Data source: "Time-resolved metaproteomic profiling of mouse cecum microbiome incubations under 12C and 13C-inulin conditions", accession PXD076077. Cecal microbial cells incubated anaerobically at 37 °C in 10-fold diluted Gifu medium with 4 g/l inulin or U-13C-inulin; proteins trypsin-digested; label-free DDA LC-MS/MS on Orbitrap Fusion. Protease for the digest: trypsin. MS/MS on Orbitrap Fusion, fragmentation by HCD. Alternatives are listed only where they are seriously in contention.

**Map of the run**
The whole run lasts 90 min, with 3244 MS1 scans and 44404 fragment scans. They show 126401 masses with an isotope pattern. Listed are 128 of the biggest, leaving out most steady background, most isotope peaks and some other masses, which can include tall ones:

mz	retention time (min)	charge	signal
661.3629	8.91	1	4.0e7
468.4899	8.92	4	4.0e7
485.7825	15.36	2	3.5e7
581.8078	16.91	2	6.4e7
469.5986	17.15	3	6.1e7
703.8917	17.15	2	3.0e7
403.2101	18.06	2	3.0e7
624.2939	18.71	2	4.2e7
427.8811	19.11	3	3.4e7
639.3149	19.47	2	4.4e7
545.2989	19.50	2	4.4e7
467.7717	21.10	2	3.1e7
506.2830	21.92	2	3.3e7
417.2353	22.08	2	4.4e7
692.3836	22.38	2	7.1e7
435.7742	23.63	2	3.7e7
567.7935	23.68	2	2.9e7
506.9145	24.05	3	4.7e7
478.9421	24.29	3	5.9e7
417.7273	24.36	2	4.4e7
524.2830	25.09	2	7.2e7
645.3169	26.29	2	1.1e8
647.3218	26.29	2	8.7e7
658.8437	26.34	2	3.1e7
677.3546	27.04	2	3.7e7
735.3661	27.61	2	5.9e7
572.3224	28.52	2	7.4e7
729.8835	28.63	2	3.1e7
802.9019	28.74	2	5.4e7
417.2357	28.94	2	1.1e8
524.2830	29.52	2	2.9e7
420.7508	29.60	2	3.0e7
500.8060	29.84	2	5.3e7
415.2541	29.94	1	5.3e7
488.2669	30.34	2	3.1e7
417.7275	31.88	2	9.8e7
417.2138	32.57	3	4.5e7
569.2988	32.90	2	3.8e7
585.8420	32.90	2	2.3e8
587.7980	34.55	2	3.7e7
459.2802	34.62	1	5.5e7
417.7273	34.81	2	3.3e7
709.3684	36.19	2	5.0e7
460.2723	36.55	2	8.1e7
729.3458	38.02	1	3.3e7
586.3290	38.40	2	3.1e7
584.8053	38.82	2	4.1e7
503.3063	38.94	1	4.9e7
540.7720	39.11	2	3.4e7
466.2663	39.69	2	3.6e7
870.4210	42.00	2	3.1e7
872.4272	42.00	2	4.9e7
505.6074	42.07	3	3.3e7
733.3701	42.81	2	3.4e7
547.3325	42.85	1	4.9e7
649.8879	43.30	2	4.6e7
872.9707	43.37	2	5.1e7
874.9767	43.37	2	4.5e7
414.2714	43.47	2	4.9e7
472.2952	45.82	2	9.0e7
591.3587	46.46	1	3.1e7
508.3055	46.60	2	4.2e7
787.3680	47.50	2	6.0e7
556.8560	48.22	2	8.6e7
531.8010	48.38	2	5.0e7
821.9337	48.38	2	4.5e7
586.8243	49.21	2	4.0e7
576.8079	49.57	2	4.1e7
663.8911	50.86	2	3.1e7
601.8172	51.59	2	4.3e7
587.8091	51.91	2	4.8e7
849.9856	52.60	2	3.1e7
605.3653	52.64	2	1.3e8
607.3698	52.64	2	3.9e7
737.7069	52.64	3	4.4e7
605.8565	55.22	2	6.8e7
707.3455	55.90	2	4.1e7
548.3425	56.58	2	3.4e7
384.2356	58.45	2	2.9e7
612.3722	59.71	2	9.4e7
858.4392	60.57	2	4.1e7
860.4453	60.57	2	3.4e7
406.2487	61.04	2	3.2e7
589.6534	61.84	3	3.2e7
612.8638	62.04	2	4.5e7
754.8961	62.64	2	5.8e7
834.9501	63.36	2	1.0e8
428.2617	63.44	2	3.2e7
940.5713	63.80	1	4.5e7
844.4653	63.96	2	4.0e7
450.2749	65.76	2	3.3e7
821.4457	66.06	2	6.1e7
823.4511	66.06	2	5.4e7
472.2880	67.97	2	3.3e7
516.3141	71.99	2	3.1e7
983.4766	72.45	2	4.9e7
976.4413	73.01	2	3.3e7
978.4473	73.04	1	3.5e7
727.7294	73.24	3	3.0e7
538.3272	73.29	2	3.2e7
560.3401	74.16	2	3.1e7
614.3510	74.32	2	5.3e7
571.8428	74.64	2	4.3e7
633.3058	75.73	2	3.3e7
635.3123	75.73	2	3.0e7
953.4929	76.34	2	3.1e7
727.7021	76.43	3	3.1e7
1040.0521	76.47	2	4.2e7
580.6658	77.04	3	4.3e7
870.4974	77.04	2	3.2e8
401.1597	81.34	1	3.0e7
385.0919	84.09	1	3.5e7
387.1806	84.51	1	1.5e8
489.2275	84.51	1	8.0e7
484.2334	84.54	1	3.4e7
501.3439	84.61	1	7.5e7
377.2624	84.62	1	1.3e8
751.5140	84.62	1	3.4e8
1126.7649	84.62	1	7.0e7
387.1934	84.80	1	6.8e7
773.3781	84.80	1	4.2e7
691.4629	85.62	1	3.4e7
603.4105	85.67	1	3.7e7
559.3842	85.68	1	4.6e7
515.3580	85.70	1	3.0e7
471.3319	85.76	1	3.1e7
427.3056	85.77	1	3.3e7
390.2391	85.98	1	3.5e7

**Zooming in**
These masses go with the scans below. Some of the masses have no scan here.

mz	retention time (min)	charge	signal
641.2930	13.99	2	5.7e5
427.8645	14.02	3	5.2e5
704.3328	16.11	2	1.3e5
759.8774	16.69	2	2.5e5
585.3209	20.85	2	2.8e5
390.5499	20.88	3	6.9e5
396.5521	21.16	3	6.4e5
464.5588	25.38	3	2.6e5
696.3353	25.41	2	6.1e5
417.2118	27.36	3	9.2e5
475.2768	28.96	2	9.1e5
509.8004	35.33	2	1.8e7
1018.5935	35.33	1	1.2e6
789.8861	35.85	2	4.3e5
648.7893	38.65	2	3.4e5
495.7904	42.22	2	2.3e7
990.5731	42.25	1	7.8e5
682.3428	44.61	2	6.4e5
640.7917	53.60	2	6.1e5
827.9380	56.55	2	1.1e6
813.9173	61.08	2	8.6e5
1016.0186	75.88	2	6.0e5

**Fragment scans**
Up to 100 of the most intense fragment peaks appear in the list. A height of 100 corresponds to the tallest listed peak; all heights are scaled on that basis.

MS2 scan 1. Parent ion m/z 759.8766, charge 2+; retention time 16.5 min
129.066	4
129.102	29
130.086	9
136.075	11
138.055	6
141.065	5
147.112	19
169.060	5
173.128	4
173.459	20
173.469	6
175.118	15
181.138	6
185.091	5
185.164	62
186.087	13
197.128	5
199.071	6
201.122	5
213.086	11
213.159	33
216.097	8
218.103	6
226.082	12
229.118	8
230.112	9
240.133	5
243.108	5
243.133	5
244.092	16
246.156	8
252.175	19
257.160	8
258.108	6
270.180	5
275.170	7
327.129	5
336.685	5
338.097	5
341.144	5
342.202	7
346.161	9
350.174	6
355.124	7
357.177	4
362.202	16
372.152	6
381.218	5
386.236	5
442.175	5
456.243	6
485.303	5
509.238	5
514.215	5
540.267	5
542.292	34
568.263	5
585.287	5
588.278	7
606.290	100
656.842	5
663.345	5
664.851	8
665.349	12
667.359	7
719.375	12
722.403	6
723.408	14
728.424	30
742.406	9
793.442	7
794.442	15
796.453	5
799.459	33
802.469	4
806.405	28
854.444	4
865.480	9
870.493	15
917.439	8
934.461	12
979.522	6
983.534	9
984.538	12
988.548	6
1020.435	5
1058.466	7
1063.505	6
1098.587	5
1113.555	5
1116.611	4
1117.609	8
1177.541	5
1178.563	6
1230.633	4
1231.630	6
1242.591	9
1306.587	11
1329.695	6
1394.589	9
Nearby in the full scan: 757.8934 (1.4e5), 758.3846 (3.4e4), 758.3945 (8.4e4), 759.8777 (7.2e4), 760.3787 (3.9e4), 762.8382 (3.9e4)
Likeliest peptide: LVENEQSLPM[Oxidation]SQK [firm, 99%]
Assigned peaks:
129.102  y1-H2O
130.086  y1-NH3
147.112  y1
185.164  a2
213.159  b2
257.160  y2-H2O
275.170  y2
342.202  b3
362.202  y3
372.152  int(NEQ)
456.243  b4
509.238  y4
542.292  y5-CH4SO
568.263  b5-NH3
585.287  b5
588.278  y5-H2O
606.290  y5
719.375  y6
742.406  y7-CH4SO
806.405  y7
917.439  y8-NH3
934.461  y8
1063.505  y9
1113.555  y10-CH4SO
1177.541  y10
1242.591  y11-CH4SO
1306.587  y11

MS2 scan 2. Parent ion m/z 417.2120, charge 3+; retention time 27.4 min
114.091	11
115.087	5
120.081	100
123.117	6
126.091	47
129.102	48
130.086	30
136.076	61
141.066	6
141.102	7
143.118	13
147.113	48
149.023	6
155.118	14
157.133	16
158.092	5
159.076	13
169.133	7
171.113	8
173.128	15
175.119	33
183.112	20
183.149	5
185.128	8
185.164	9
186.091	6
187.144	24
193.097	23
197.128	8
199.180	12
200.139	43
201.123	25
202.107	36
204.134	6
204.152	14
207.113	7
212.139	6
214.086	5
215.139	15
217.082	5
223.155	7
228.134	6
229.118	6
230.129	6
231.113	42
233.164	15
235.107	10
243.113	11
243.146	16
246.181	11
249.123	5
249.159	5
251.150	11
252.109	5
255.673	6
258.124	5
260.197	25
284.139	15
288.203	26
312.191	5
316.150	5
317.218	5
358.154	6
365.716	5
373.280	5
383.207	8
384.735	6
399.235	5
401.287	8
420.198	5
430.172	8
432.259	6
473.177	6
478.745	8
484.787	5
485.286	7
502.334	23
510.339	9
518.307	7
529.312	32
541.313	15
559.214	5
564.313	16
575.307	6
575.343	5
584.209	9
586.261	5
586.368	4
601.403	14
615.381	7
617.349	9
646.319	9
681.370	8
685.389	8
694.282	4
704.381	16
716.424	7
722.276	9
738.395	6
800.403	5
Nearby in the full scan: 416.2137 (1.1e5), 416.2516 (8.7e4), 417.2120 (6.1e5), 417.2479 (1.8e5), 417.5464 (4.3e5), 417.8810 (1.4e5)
Likeliest peptide: QFEDGYHIIK [fair, 75%]
Assigned peaks:
120.081  immonium F
129.102  y1-H2O
130.086  y1-NH3
136.076  immonium Y
147.113  y1
187.144  y3++
255.673  y4++
258.124  b2-H2O
260.197  y2
365.716  y6++
373.280  y3
430.172  b7-H2O++
473.177  int(DGYH)
478.745  y8-H2O++
510.339  y4
559.214  b5-H2O
722.276  b6-H2O

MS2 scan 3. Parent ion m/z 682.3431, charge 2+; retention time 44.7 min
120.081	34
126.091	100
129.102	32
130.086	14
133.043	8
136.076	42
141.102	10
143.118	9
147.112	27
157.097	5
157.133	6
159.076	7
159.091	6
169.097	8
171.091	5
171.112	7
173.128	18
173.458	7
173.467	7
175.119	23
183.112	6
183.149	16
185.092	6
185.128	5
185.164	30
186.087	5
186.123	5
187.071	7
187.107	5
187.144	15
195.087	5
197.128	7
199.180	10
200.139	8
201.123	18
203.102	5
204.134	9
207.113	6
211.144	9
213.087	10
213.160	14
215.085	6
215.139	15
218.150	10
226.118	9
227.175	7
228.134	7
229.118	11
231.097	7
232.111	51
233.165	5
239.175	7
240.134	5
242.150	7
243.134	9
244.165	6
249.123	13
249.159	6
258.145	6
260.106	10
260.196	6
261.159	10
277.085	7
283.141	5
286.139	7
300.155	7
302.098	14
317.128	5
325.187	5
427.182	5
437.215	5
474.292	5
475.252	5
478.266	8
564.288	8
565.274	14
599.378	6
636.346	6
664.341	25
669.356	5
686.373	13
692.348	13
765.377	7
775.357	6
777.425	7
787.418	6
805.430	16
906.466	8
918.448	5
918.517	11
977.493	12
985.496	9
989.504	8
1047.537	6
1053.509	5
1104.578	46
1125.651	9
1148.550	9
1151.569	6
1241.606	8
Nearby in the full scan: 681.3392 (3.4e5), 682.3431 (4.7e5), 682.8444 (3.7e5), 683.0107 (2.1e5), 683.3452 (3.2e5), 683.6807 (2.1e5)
Likeliest peptide: C[Carbamidomethyl]VGELLQNQFR [firm, 99%]
Assigned peaks:
120.081  immonium F
133.043  a1
175.119  y1
232.111  a2
260.106  b2
317.128  b3
564.288  y4
692.348  y5
805.430  y6
918.517  y7
1104.578  y9

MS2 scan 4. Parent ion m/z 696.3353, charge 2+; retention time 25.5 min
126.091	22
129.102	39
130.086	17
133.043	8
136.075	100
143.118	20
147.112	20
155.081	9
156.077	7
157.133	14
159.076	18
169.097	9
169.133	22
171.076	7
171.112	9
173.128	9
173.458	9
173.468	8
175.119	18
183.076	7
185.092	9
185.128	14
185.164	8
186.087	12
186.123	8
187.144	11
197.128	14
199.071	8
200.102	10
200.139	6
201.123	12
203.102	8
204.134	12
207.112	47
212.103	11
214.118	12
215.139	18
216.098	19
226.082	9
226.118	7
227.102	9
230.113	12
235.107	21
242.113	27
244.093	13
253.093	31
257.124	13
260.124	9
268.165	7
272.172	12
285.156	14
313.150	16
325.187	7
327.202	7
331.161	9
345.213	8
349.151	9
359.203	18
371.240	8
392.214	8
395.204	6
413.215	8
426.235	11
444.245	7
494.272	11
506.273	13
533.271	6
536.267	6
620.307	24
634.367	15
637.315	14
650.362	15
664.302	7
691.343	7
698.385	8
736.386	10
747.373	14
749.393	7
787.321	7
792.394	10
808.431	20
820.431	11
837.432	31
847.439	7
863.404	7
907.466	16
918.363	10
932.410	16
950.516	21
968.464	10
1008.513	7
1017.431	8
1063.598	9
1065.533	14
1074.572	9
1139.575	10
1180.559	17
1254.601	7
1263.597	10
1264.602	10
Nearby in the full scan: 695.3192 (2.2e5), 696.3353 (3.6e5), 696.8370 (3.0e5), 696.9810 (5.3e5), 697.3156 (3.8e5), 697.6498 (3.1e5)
Likeliest peptide: HDSFITAPMSTGK [good, 90%]
Assigned peaks:
129.102  y1-H2O
130.086  y1-NH3
147.112  y1
186.123  y2-H2O
204.134  y2
253.093  b2
392.214  y4
620.307  y6
691.343  y7
792.394  y8
1139.575  y11
1254.601  y12
Further peaks fit a co-eluting peptide: YANENGLM[Oxidation]DGTSADKFSPR/3 at m/z 696.98, with y1 175.119, b2 235.107, y2 272.172, b3 349.151, y3 359.203, y4 506.273, y5 634.367, y6 749.393, y7 820.431, y8 907.466, y9 1008.513, y10 1065.533, y11 1180.559

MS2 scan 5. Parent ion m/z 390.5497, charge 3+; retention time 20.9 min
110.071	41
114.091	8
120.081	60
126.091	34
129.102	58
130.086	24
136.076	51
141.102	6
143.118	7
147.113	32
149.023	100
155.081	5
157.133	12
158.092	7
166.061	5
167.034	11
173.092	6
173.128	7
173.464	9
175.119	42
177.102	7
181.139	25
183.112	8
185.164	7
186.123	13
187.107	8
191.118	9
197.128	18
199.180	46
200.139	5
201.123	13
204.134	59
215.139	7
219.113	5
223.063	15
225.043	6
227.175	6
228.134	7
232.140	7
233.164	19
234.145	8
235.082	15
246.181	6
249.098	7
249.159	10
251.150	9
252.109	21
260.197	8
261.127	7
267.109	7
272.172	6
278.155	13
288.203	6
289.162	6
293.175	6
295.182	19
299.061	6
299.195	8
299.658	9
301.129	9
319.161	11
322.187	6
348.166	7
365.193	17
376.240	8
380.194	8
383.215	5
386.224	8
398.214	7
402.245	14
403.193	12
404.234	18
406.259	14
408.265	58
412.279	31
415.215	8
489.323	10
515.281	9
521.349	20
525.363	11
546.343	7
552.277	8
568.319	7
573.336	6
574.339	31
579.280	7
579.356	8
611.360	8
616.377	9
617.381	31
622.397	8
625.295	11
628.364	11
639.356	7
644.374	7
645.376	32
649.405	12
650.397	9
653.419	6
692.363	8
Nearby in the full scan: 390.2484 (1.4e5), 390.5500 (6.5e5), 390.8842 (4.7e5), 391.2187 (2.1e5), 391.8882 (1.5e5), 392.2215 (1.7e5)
Likeliest peptide: LINHLM[Oxidation]IDGK [firm, 99%]
Assigned peaks:
110.071  immonium H
129.102  y1-H2O
130.086  y1-NH3
147.113  y1
186.123  y2-H2O
187.107  y2-NH3
199.180  a2
204.134  y2
227.175  b2
319.161  y3
383.215  y7-CH4SO++
415.215  y7++
515.281  y5-CH4SO
574.339  b5-NH3
579.280  y5
628.364  y6-CH4SO
692.363  y6

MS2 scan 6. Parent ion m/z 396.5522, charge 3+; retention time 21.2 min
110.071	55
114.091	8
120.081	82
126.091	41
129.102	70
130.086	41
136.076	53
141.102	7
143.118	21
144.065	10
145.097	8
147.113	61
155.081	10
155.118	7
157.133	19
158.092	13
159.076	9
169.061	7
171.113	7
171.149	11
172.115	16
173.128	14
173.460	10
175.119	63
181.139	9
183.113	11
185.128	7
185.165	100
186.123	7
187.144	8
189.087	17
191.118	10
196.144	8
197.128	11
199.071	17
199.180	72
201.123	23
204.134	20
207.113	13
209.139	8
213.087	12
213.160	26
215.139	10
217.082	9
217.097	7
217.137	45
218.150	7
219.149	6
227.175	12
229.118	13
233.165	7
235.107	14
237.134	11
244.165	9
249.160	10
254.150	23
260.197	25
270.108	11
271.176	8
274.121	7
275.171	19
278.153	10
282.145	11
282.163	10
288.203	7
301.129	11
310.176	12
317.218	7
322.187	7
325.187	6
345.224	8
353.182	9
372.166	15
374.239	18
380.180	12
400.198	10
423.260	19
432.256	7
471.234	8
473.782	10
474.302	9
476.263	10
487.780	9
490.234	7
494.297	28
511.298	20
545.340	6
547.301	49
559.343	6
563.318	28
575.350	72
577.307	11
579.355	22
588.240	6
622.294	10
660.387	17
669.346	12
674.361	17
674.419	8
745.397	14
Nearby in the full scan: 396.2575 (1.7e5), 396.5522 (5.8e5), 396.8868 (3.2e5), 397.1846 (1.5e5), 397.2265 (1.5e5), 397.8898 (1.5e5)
Likeliest peptide: LLDTAYHVAGK [firm, 99%]
Assigned peaks:
110.071  immonium H
129.102  y1-H2O
130.086  y1-NH3
136.076  immonium Y
147.113  y1
186.123  y2-H2O
199.180  a2
204.134  y2
227.175  b2
275.171  y3
372.166  int(AYH)
374.239  y4
400.198  int(YHV)
471.234  int(AYHV)
511.298  y5
674.361  y6
745.397  y7

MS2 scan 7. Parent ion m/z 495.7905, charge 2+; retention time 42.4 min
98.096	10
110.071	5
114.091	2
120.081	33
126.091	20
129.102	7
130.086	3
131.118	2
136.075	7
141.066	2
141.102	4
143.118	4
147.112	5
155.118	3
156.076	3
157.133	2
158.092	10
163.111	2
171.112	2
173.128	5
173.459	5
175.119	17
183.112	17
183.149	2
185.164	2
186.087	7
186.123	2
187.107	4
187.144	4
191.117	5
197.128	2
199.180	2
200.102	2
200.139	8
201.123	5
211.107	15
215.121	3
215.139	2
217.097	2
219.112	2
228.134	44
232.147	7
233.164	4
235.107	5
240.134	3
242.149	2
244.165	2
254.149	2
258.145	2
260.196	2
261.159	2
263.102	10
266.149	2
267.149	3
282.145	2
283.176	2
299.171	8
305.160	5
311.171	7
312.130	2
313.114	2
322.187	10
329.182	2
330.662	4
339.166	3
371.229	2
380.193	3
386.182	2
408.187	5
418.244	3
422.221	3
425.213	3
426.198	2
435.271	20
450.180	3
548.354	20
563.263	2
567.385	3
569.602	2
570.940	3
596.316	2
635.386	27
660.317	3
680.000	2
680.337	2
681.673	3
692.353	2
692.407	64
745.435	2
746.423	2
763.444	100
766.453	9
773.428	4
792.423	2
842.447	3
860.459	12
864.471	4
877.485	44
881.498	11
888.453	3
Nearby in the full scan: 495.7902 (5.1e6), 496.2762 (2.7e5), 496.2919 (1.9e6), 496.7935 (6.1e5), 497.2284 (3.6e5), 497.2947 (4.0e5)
Likeliest peptide: INAGSIIFR [firm, 99%]
Assigned peaks:
120.081  immonium F
158.092  y1-NH3
173.128  int(SI-CO)
175.119  y1
183.112  int(SI-H2O)
186.087  int(NA)
200.139  a2
201.123  int(SI)
211.107  b2-NH3
228.134  b2
233.164  int(IF-CO)
240.134  int(GSI-H2O)
258.145  int(GSI)
261.159  int(IF)
282.145  b3-NH3
299.171  b3
305.160  y2-NH3
322.187  y2
329.182  int(AGSI)
339.166  b4-NH3
371.229  int(GSII)
418.244  y3-NH3
425.213  b5-H2O
426.198  b5-NH3
435.271  y3
548.354  y4
635.386  y5
692.407  y6
745.435  y7-H2O
746.423  y7-NH3
763.444  y7
860.459  y8-NH3
877.485  y8

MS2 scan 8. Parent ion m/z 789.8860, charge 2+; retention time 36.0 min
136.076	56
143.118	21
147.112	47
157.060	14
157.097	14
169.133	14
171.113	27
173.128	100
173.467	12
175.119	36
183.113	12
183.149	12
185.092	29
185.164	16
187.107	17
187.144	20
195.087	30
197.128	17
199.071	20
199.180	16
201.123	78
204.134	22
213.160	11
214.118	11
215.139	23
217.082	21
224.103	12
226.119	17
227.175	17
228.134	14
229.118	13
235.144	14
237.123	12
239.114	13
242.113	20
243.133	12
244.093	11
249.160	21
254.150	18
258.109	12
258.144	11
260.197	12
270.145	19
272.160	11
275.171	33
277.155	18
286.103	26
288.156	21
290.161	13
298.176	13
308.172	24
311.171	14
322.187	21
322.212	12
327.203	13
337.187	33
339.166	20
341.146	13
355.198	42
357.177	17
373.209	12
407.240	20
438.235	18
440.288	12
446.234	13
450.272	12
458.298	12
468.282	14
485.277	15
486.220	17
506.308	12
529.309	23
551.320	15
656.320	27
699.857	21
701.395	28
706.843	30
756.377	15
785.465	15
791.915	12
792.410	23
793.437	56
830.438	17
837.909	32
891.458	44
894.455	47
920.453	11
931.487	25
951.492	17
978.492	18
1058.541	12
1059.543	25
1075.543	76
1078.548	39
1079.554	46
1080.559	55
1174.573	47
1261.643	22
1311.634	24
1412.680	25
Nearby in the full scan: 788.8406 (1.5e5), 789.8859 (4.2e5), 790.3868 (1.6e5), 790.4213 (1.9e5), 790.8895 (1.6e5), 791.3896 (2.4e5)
Likeliest peptide: SLSSEPSPQDLYGAK [firm, 99%]
Assigned peaks:
136.076  immonium Y
147.112  y1
173.128  a2
183.113  b2-H2O
201.123  b2
258.144  y3-NH3
270.145  b3-H2O
275.171  y3
288.156  b3
341.146  int(PQD)
357.177  b4-H2O
438.235  y4
446.234  y8++
486.220  b5-H2O
551.320  y5
891.458  y8
978.492  y9
1075.543  y10

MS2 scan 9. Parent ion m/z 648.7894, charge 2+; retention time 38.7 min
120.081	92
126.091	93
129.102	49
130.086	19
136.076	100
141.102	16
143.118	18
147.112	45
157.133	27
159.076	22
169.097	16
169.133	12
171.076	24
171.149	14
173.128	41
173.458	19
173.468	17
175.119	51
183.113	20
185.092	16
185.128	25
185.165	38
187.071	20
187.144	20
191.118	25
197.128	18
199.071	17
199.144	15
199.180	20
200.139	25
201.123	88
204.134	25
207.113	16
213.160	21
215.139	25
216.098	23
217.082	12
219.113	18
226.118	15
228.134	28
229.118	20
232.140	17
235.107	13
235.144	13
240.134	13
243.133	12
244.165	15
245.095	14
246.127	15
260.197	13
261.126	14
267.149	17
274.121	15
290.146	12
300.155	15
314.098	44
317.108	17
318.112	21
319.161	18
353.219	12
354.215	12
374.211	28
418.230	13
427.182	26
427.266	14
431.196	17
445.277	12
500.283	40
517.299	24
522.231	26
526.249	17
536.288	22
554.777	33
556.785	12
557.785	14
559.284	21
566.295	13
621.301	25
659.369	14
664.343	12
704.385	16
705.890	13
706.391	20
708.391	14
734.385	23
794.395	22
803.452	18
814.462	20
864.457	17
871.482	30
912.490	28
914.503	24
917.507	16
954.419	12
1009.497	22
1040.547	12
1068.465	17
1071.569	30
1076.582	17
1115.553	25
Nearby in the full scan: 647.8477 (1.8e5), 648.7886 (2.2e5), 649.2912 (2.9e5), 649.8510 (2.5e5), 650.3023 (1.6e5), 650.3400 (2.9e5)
Likeliest peptide: DINC[Carbamidomethyl]M[Oxidation]FPIDR [firm, 99%]
Assigned peaks:
120.081  immonium F
175.119  y1
201.123  a2
229.118  b2
290.146  y2
500.283  y4
794.395  y6
954.419  y7
1068.465  y8

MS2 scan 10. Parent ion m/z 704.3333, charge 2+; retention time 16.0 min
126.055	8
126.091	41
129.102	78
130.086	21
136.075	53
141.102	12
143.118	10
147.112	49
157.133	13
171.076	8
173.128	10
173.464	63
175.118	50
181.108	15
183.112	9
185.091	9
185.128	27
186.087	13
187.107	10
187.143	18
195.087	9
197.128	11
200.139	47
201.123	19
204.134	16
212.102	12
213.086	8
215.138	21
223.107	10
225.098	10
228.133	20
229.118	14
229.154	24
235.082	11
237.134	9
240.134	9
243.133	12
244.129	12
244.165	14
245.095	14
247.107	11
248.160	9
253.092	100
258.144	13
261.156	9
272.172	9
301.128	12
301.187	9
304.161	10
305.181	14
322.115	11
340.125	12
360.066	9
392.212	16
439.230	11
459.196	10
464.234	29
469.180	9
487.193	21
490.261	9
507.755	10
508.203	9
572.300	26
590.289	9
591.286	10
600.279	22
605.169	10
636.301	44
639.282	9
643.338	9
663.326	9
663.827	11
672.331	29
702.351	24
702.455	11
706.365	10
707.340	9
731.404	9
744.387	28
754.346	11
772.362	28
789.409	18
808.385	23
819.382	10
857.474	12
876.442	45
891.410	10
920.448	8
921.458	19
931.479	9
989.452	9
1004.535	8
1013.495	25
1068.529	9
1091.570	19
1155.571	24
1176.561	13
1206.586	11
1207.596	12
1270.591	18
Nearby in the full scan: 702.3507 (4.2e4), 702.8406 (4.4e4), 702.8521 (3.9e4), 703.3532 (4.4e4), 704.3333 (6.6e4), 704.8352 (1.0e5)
Compared with scan 4, the neutral mass is about 16.00 Da heavier. The peaks in common include scan 4's b2, y1, y2 and y4. Moved by the same mass: that scan's y6 to 636.301, y7 to 707.340, y8 to 808.385, y11 to 1155.571, y12 to 1270.591.
Likeliest peptide: HDSFITAPM[Oxidation]STGK [firm, 99%]
Assigned peaks:
129.102  y1-H2O
130.086  y1-NH3
147.112  y1
187.107  y2-NH3
204.134  y2
225.098  a2
235.082  b2-H2O
253.092  b2
305.181  y3
322.115  b3-H2O
340.125  b3
392.212  y4
459.196  a4
469.180  b4-H2O
487.193  b4
572.300  y6-CH4SO
600.279  b5
636.301  y6
643.338  y7-CH4SO
672.331  p-CH4SO++
707.340  y7
744.387  y8-CH4SO
754.346  b7-H2O
772.362  b7
808.385  y8
857.474  y9-CH4SO
921.458  y9
1004.535  y10-CH4SO
1068.529  y10
1091.570  y11-CH4SO
1155.571  y11
1270.591  y12

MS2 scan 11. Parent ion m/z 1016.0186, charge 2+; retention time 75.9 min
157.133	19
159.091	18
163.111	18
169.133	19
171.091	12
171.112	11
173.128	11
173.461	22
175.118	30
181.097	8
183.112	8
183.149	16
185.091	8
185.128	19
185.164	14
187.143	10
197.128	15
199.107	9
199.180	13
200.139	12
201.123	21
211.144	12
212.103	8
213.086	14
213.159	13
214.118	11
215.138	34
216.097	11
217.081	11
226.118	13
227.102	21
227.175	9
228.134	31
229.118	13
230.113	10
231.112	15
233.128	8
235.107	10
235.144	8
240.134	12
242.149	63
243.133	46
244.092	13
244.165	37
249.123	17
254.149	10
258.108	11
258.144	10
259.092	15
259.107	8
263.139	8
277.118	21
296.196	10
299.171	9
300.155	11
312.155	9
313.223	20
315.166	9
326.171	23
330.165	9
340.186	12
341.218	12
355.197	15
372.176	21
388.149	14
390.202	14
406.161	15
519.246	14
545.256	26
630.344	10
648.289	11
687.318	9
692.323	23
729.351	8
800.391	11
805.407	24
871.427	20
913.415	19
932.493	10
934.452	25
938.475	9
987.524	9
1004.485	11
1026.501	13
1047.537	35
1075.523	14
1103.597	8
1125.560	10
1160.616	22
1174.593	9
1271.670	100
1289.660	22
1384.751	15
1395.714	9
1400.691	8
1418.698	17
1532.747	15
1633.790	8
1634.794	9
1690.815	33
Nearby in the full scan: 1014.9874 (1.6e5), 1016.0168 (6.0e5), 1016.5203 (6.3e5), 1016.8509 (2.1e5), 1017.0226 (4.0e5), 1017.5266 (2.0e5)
Likeliest peptide: ALGVGTNQ[Deamidated]EIIDLFGEEPK [good, 85%] / ALGVGTN[Deamidated]QEIIDLFGEEPK [speculative, 15%]
Assigned peaks (first sequence):
157.133  a2
185.128  b2
214.118  int(GVG)
240.134  int(VGT-H2O)
242.149  b3
244.165  y2
258.144  int(VGT)
313.223  a4
315.166  int(GVGT)
341.218  b4
355.197  y3-H2O
372.176  int(Q[Deamidated]EI)
934.452  y8
1047.537  y9
1160.616  y10
1289.660  y11
1400.691  y12-H2O
1418.698  y12
1532.747  y13
1633.790  y14
1634.794  y14 isotope
1690.815  y15

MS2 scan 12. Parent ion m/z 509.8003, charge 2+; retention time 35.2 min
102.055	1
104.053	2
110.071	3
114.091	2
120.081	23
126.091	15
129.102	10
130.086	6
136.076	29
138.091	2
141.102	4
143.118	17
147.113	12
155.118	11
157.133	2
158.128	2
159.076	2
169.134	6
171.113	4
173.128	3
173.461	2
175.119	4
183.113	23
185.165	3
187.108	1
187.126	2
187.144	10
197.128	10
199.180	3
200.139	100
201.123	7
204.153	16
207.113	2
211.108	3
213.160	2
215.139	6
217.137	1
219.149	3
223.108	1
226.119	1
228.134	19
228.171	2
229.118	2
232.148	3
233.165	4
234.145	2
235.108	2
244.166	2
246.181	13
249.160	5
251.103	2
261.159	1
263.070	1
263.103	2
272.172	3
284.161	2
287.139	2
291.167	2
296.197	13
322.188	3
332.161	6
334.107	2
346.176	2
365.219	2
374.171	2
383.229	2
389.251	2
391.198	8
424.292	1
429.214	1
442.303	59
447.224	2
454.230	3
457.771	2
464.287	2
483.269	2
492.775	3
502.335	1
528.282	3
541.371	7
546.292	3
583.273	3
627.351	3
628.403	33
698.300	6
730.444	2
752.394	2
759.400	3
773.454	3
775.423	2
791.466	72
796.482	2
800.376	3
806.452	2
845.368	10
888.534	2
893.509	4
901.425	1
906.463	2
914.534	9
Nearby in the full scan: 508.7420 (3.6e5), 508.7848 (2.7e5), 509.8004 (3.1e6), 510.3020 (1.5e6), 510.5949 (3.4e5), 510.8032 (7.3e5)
Likeliest peptide: NLYSVPVVK [firm, 99%]
Assigned peaks:
129.102  y1-H2O
130.086  y1-NH3
136.076  immonium Y
147.113  y1
169.134  int(VP-CO)
187.108  int(SV)
197.128  int(VP)
200.139  a2
211.108  b2-NH3
223.108  int(YS-CO)
228.134  b2
228.171  y2-H2O
246.181  y2
251.103  int(YS)
284.161  int(SVP)
296.197  int(VPV)
374.171  b3-NH3
383.229  int(SVPV)
391.198  b3
424.292  y4-H2O
442.303  y4
447.224  int(YSVP)
541.371  y5
628.403  y6
773.454  y7-H2O
791.466  y7
Further peaks fit a co-eluting peptide: EVADM[Oxidation]AYDIINKK/3 at m/z 509.26, with b2 229.118, y3 389.251, y4 502.335, y6 730.444, y7 893.509

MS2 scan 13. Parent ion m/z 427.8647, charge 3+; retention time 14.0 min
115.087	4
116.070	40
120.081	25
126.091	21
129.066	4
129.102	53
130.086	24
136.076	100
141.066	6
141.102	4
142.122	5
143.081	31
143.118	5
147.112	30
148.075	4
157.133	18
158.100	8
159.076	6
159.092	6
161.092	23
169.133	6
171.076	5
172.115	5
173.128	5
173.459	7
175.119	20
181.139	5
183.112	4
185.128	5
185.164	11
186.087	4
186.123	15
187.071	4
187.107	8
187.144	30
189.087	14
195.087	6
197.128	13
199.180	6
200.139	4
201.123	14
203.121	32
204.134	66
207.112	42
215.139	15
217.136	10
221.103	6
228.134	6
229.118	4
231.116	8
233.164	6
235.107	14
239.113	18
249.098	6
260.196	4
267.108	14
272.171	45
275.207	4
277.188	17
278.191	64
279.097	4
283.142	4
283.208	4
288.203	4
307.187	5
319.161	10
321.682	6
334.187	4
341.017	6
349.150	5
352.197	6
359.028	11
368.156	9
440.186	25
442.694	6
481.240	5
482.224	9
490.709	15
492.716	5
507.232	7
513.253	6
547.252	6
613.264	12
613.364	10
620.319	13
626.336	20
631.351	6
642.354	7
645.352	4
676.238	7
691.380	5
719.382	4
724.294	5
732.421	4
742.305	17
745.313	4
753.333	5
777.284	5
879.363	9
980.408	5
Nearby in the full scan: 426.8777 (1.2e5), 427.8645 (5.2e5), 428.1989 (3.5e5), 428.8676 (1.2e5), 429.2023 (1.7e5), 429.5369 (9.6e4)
Likeliest peptide: STLTHEMYDGK [firm, 99%]
Assigned peaks:
129.102  y1-H2O
130.086  y1-NH3
136.076  immonium Y
147.112  y1
161.092  a2
171.076  b2-H2O
186.123  y2-H2O
187.107  y2-NH3
189.087  b2
204.134  y2
319.161  y3
334.187  int(LTH-H2O)
352.197  int(LTH)
368.156  int(THE)
440.186  y7++
481.240  int(LTHE)
482.224  y4
490.709  y8++
547.252  y9++
613.264  y5
724.294  y6-H2O
742.305  y6
879.363  y7
980.408  y8

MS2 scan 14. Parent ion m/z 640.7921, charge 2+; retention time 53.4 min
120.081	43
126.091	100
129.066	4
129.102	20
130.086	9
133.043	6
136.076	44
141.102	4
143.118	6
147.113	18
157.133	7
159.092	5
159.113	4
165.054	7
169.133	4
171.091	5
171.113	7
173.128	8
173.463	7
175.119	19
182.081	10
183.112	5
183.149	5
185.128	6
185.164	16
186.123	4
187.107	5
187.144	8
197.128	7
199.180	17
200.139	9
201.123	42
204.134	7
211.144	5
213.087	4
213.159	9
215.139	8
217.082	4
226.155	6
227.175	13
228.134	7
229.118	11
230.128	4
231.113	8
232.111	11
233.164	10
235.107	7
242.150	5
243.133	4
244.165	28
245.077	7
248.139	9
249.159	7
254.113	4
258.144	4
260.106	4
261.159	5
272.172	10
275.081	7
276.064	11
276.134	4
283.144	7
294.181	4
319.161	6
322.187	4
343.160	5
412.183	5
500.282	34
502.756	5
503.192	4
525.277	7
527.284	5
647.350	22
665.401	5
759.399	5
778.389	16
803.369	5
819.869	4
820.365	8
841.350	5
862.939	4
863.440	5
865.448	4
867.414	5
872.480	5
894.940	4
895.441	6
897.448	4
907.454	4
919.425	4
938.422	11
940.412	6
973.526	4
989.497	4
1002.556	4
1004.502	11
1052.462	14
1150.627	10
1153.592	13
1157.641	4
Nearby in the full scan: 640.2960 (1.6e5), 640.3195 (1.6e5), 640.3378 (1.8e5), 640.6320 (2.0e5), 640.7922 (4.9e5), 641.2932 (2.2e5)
Compared with scan 9, this peptide measures about 15.99 Da lighter. Shared peaks include scan 9's b2, y1 and y4. Shifted by that mass: that scan's y6 to 778.389, y7 to 938.422, y8 to 1052.462.
Likeliest peptide: DINC[Carbamidomethyl]MFPIDR [firm, 99%]
Assigned peaks:
120.081  immonium F
133.043  immonium C(cam)
175.119  y1
201.123  a2
229.118  b2
343.160  b3
500.282  y4
503.192  b4
647.350  y5
778.389  y6
938.422  y7
1052.462  y8

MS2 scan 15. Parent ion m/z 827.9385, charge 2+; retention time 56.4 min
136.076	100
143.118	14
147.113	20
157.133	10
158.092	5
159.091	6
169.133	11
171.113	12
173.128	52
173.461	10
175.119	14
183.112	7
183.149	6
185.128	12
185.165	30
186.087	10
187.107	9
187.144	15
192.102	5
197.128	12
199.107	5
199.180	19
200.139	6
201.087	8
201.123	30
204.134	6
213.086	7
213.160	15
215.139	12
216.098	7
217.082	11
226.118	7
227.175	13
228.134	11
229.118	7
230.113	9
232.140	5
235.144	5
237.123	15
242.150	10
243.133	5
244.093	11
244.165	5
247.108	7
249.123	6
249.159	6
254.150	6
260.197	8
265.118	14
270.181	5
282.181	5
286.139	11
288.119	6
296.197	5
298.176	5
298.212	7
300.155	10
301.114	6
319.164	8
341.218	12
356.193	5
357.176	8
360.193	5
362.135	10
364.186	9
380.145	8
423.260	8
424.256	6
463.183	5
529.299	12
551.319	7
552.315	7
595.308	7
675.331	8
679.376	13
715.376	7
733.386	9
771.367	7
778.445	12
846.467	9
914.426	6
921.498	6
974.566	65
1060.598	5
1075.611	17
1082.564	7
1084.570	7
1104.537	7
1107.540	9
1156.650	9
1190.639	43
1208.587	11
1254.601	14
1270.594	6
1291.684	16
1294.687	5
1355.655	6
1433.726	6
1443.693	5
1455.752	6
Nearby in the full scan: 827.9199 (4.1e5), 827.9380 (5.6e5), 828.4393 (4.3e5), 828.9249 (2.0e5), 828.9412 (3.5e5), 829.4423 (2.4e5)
Likeliest peptide: SLYTDTPVVQQYLK [firm, 99%]
Assigned peaks:
136.076  immonium Y
147.113  y1
173.128  a2
183.112  b2-H2O
201.123  b2
260.197  y2
296.197  int(PVV)
298.176  int(TPV)
356.193  int(VQQ)
362.135  int(YTD-H2O)
364.186  b3
380.145  int(YTD)
423.260  y3
424.256  int(PVVQ)
551.319  y4
552.315  int(PVVQQ)
679.376  y5
715.376  int(PVVQQY)
778.445  y6
974.566  y8
1075.611  y9
1190.639  y10
1291.684  y11

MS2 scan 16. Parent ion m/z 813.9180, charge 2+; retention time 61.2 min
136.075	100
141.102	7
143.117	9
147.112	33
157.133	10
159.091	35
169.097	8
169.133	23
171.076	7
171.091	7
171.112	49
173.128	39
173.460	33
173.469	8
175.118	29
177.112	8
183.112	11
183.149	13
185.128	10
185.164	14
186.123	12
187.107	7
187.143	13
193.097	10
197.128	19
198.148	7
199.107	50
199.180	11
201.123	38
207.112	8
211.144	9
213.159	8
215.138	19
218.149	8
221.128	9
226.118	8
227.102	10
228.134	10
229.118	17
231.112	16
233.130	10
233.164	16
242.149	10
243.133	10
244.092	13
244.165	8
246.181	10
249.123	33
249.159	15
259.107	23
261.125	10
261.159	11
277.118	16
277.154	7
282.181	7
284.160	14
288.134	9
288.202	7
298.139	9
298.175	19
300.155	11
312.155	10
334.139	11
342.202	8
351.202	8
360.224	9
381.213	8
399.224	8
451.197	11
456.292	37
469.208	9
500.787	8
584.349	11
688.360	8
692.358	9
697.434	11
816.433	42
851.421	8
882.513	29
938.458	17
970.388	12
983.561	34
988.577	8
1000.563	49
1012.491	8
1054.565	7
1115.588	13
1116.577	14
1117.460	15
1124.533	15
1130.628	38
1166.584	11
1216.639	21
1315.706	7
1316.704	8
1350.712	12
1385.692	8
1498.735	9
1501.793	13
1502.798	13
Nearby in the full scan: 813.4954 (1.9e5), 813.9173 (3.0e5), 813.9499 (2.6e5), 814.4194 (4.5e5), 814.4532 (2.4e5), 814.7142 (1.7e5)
Likeliest peptide: EFGYFTGQLQPALR [firm, 99%]
Assigned peaks:
136.075  immonium Y
175.118  y1
249.123  a2
259.107  b2-H2O
277.118  b2
282.181  int(PAL)
288.202  y2
334.139  b3
456.292  y4
469.208  int(GYFT)
584.349  y5
697.434  y6
882.513  y8
983.561  y9
1130.628  y10
1350.712  y12

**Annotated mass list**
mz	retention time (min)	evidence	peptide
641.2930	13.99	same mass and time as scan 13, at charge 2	STLTHEMYDGK
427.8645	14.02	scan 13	STLTHEMYDGK
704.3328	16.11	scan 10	HDSFITAPM[Oxidation]STGK
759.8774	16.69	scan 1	LVENEQSLPM[Oxidation]SQK
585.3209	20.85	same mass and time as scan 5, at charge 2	LINHLM[Oxidation]IDGK
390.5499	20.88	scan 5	LINHLM[Oxidation]IDGK
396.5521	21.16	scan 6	LLDTAYHVAGK
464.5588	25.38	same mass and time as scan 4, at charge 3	HDSFITAPMSTGK
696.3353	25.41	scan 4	HDSFITAPMSTGK
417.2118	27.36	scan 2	QFEDGYHIIK (uncertain)
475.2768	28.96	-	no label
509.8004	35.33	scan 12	NLYSVPVVK
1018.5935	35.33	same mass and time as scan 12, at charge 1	NLYSVPVVK
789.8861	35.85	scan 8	SLSSEPSPQDLYGAK
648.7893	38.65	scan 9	DINC[Carbamidomethyl]M[Oxidation]FPIDR
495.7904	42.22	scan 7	INAGSIIFR
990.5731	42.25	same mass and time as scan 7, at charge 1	INAGSIIFR
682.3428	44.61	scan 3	C[Carbamidomethyl]VGELLQNQFR
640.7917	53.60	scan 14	DINC[Carbamidomethyl]MFPIDR
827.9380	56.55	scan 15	SLYTDTPVVQQYLK
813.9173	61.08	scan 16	EFGYFTGQLQPALR
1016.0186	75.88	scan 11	ALGVGTNQ[Deamidated]EIIDLFGEEPK (site uncertain)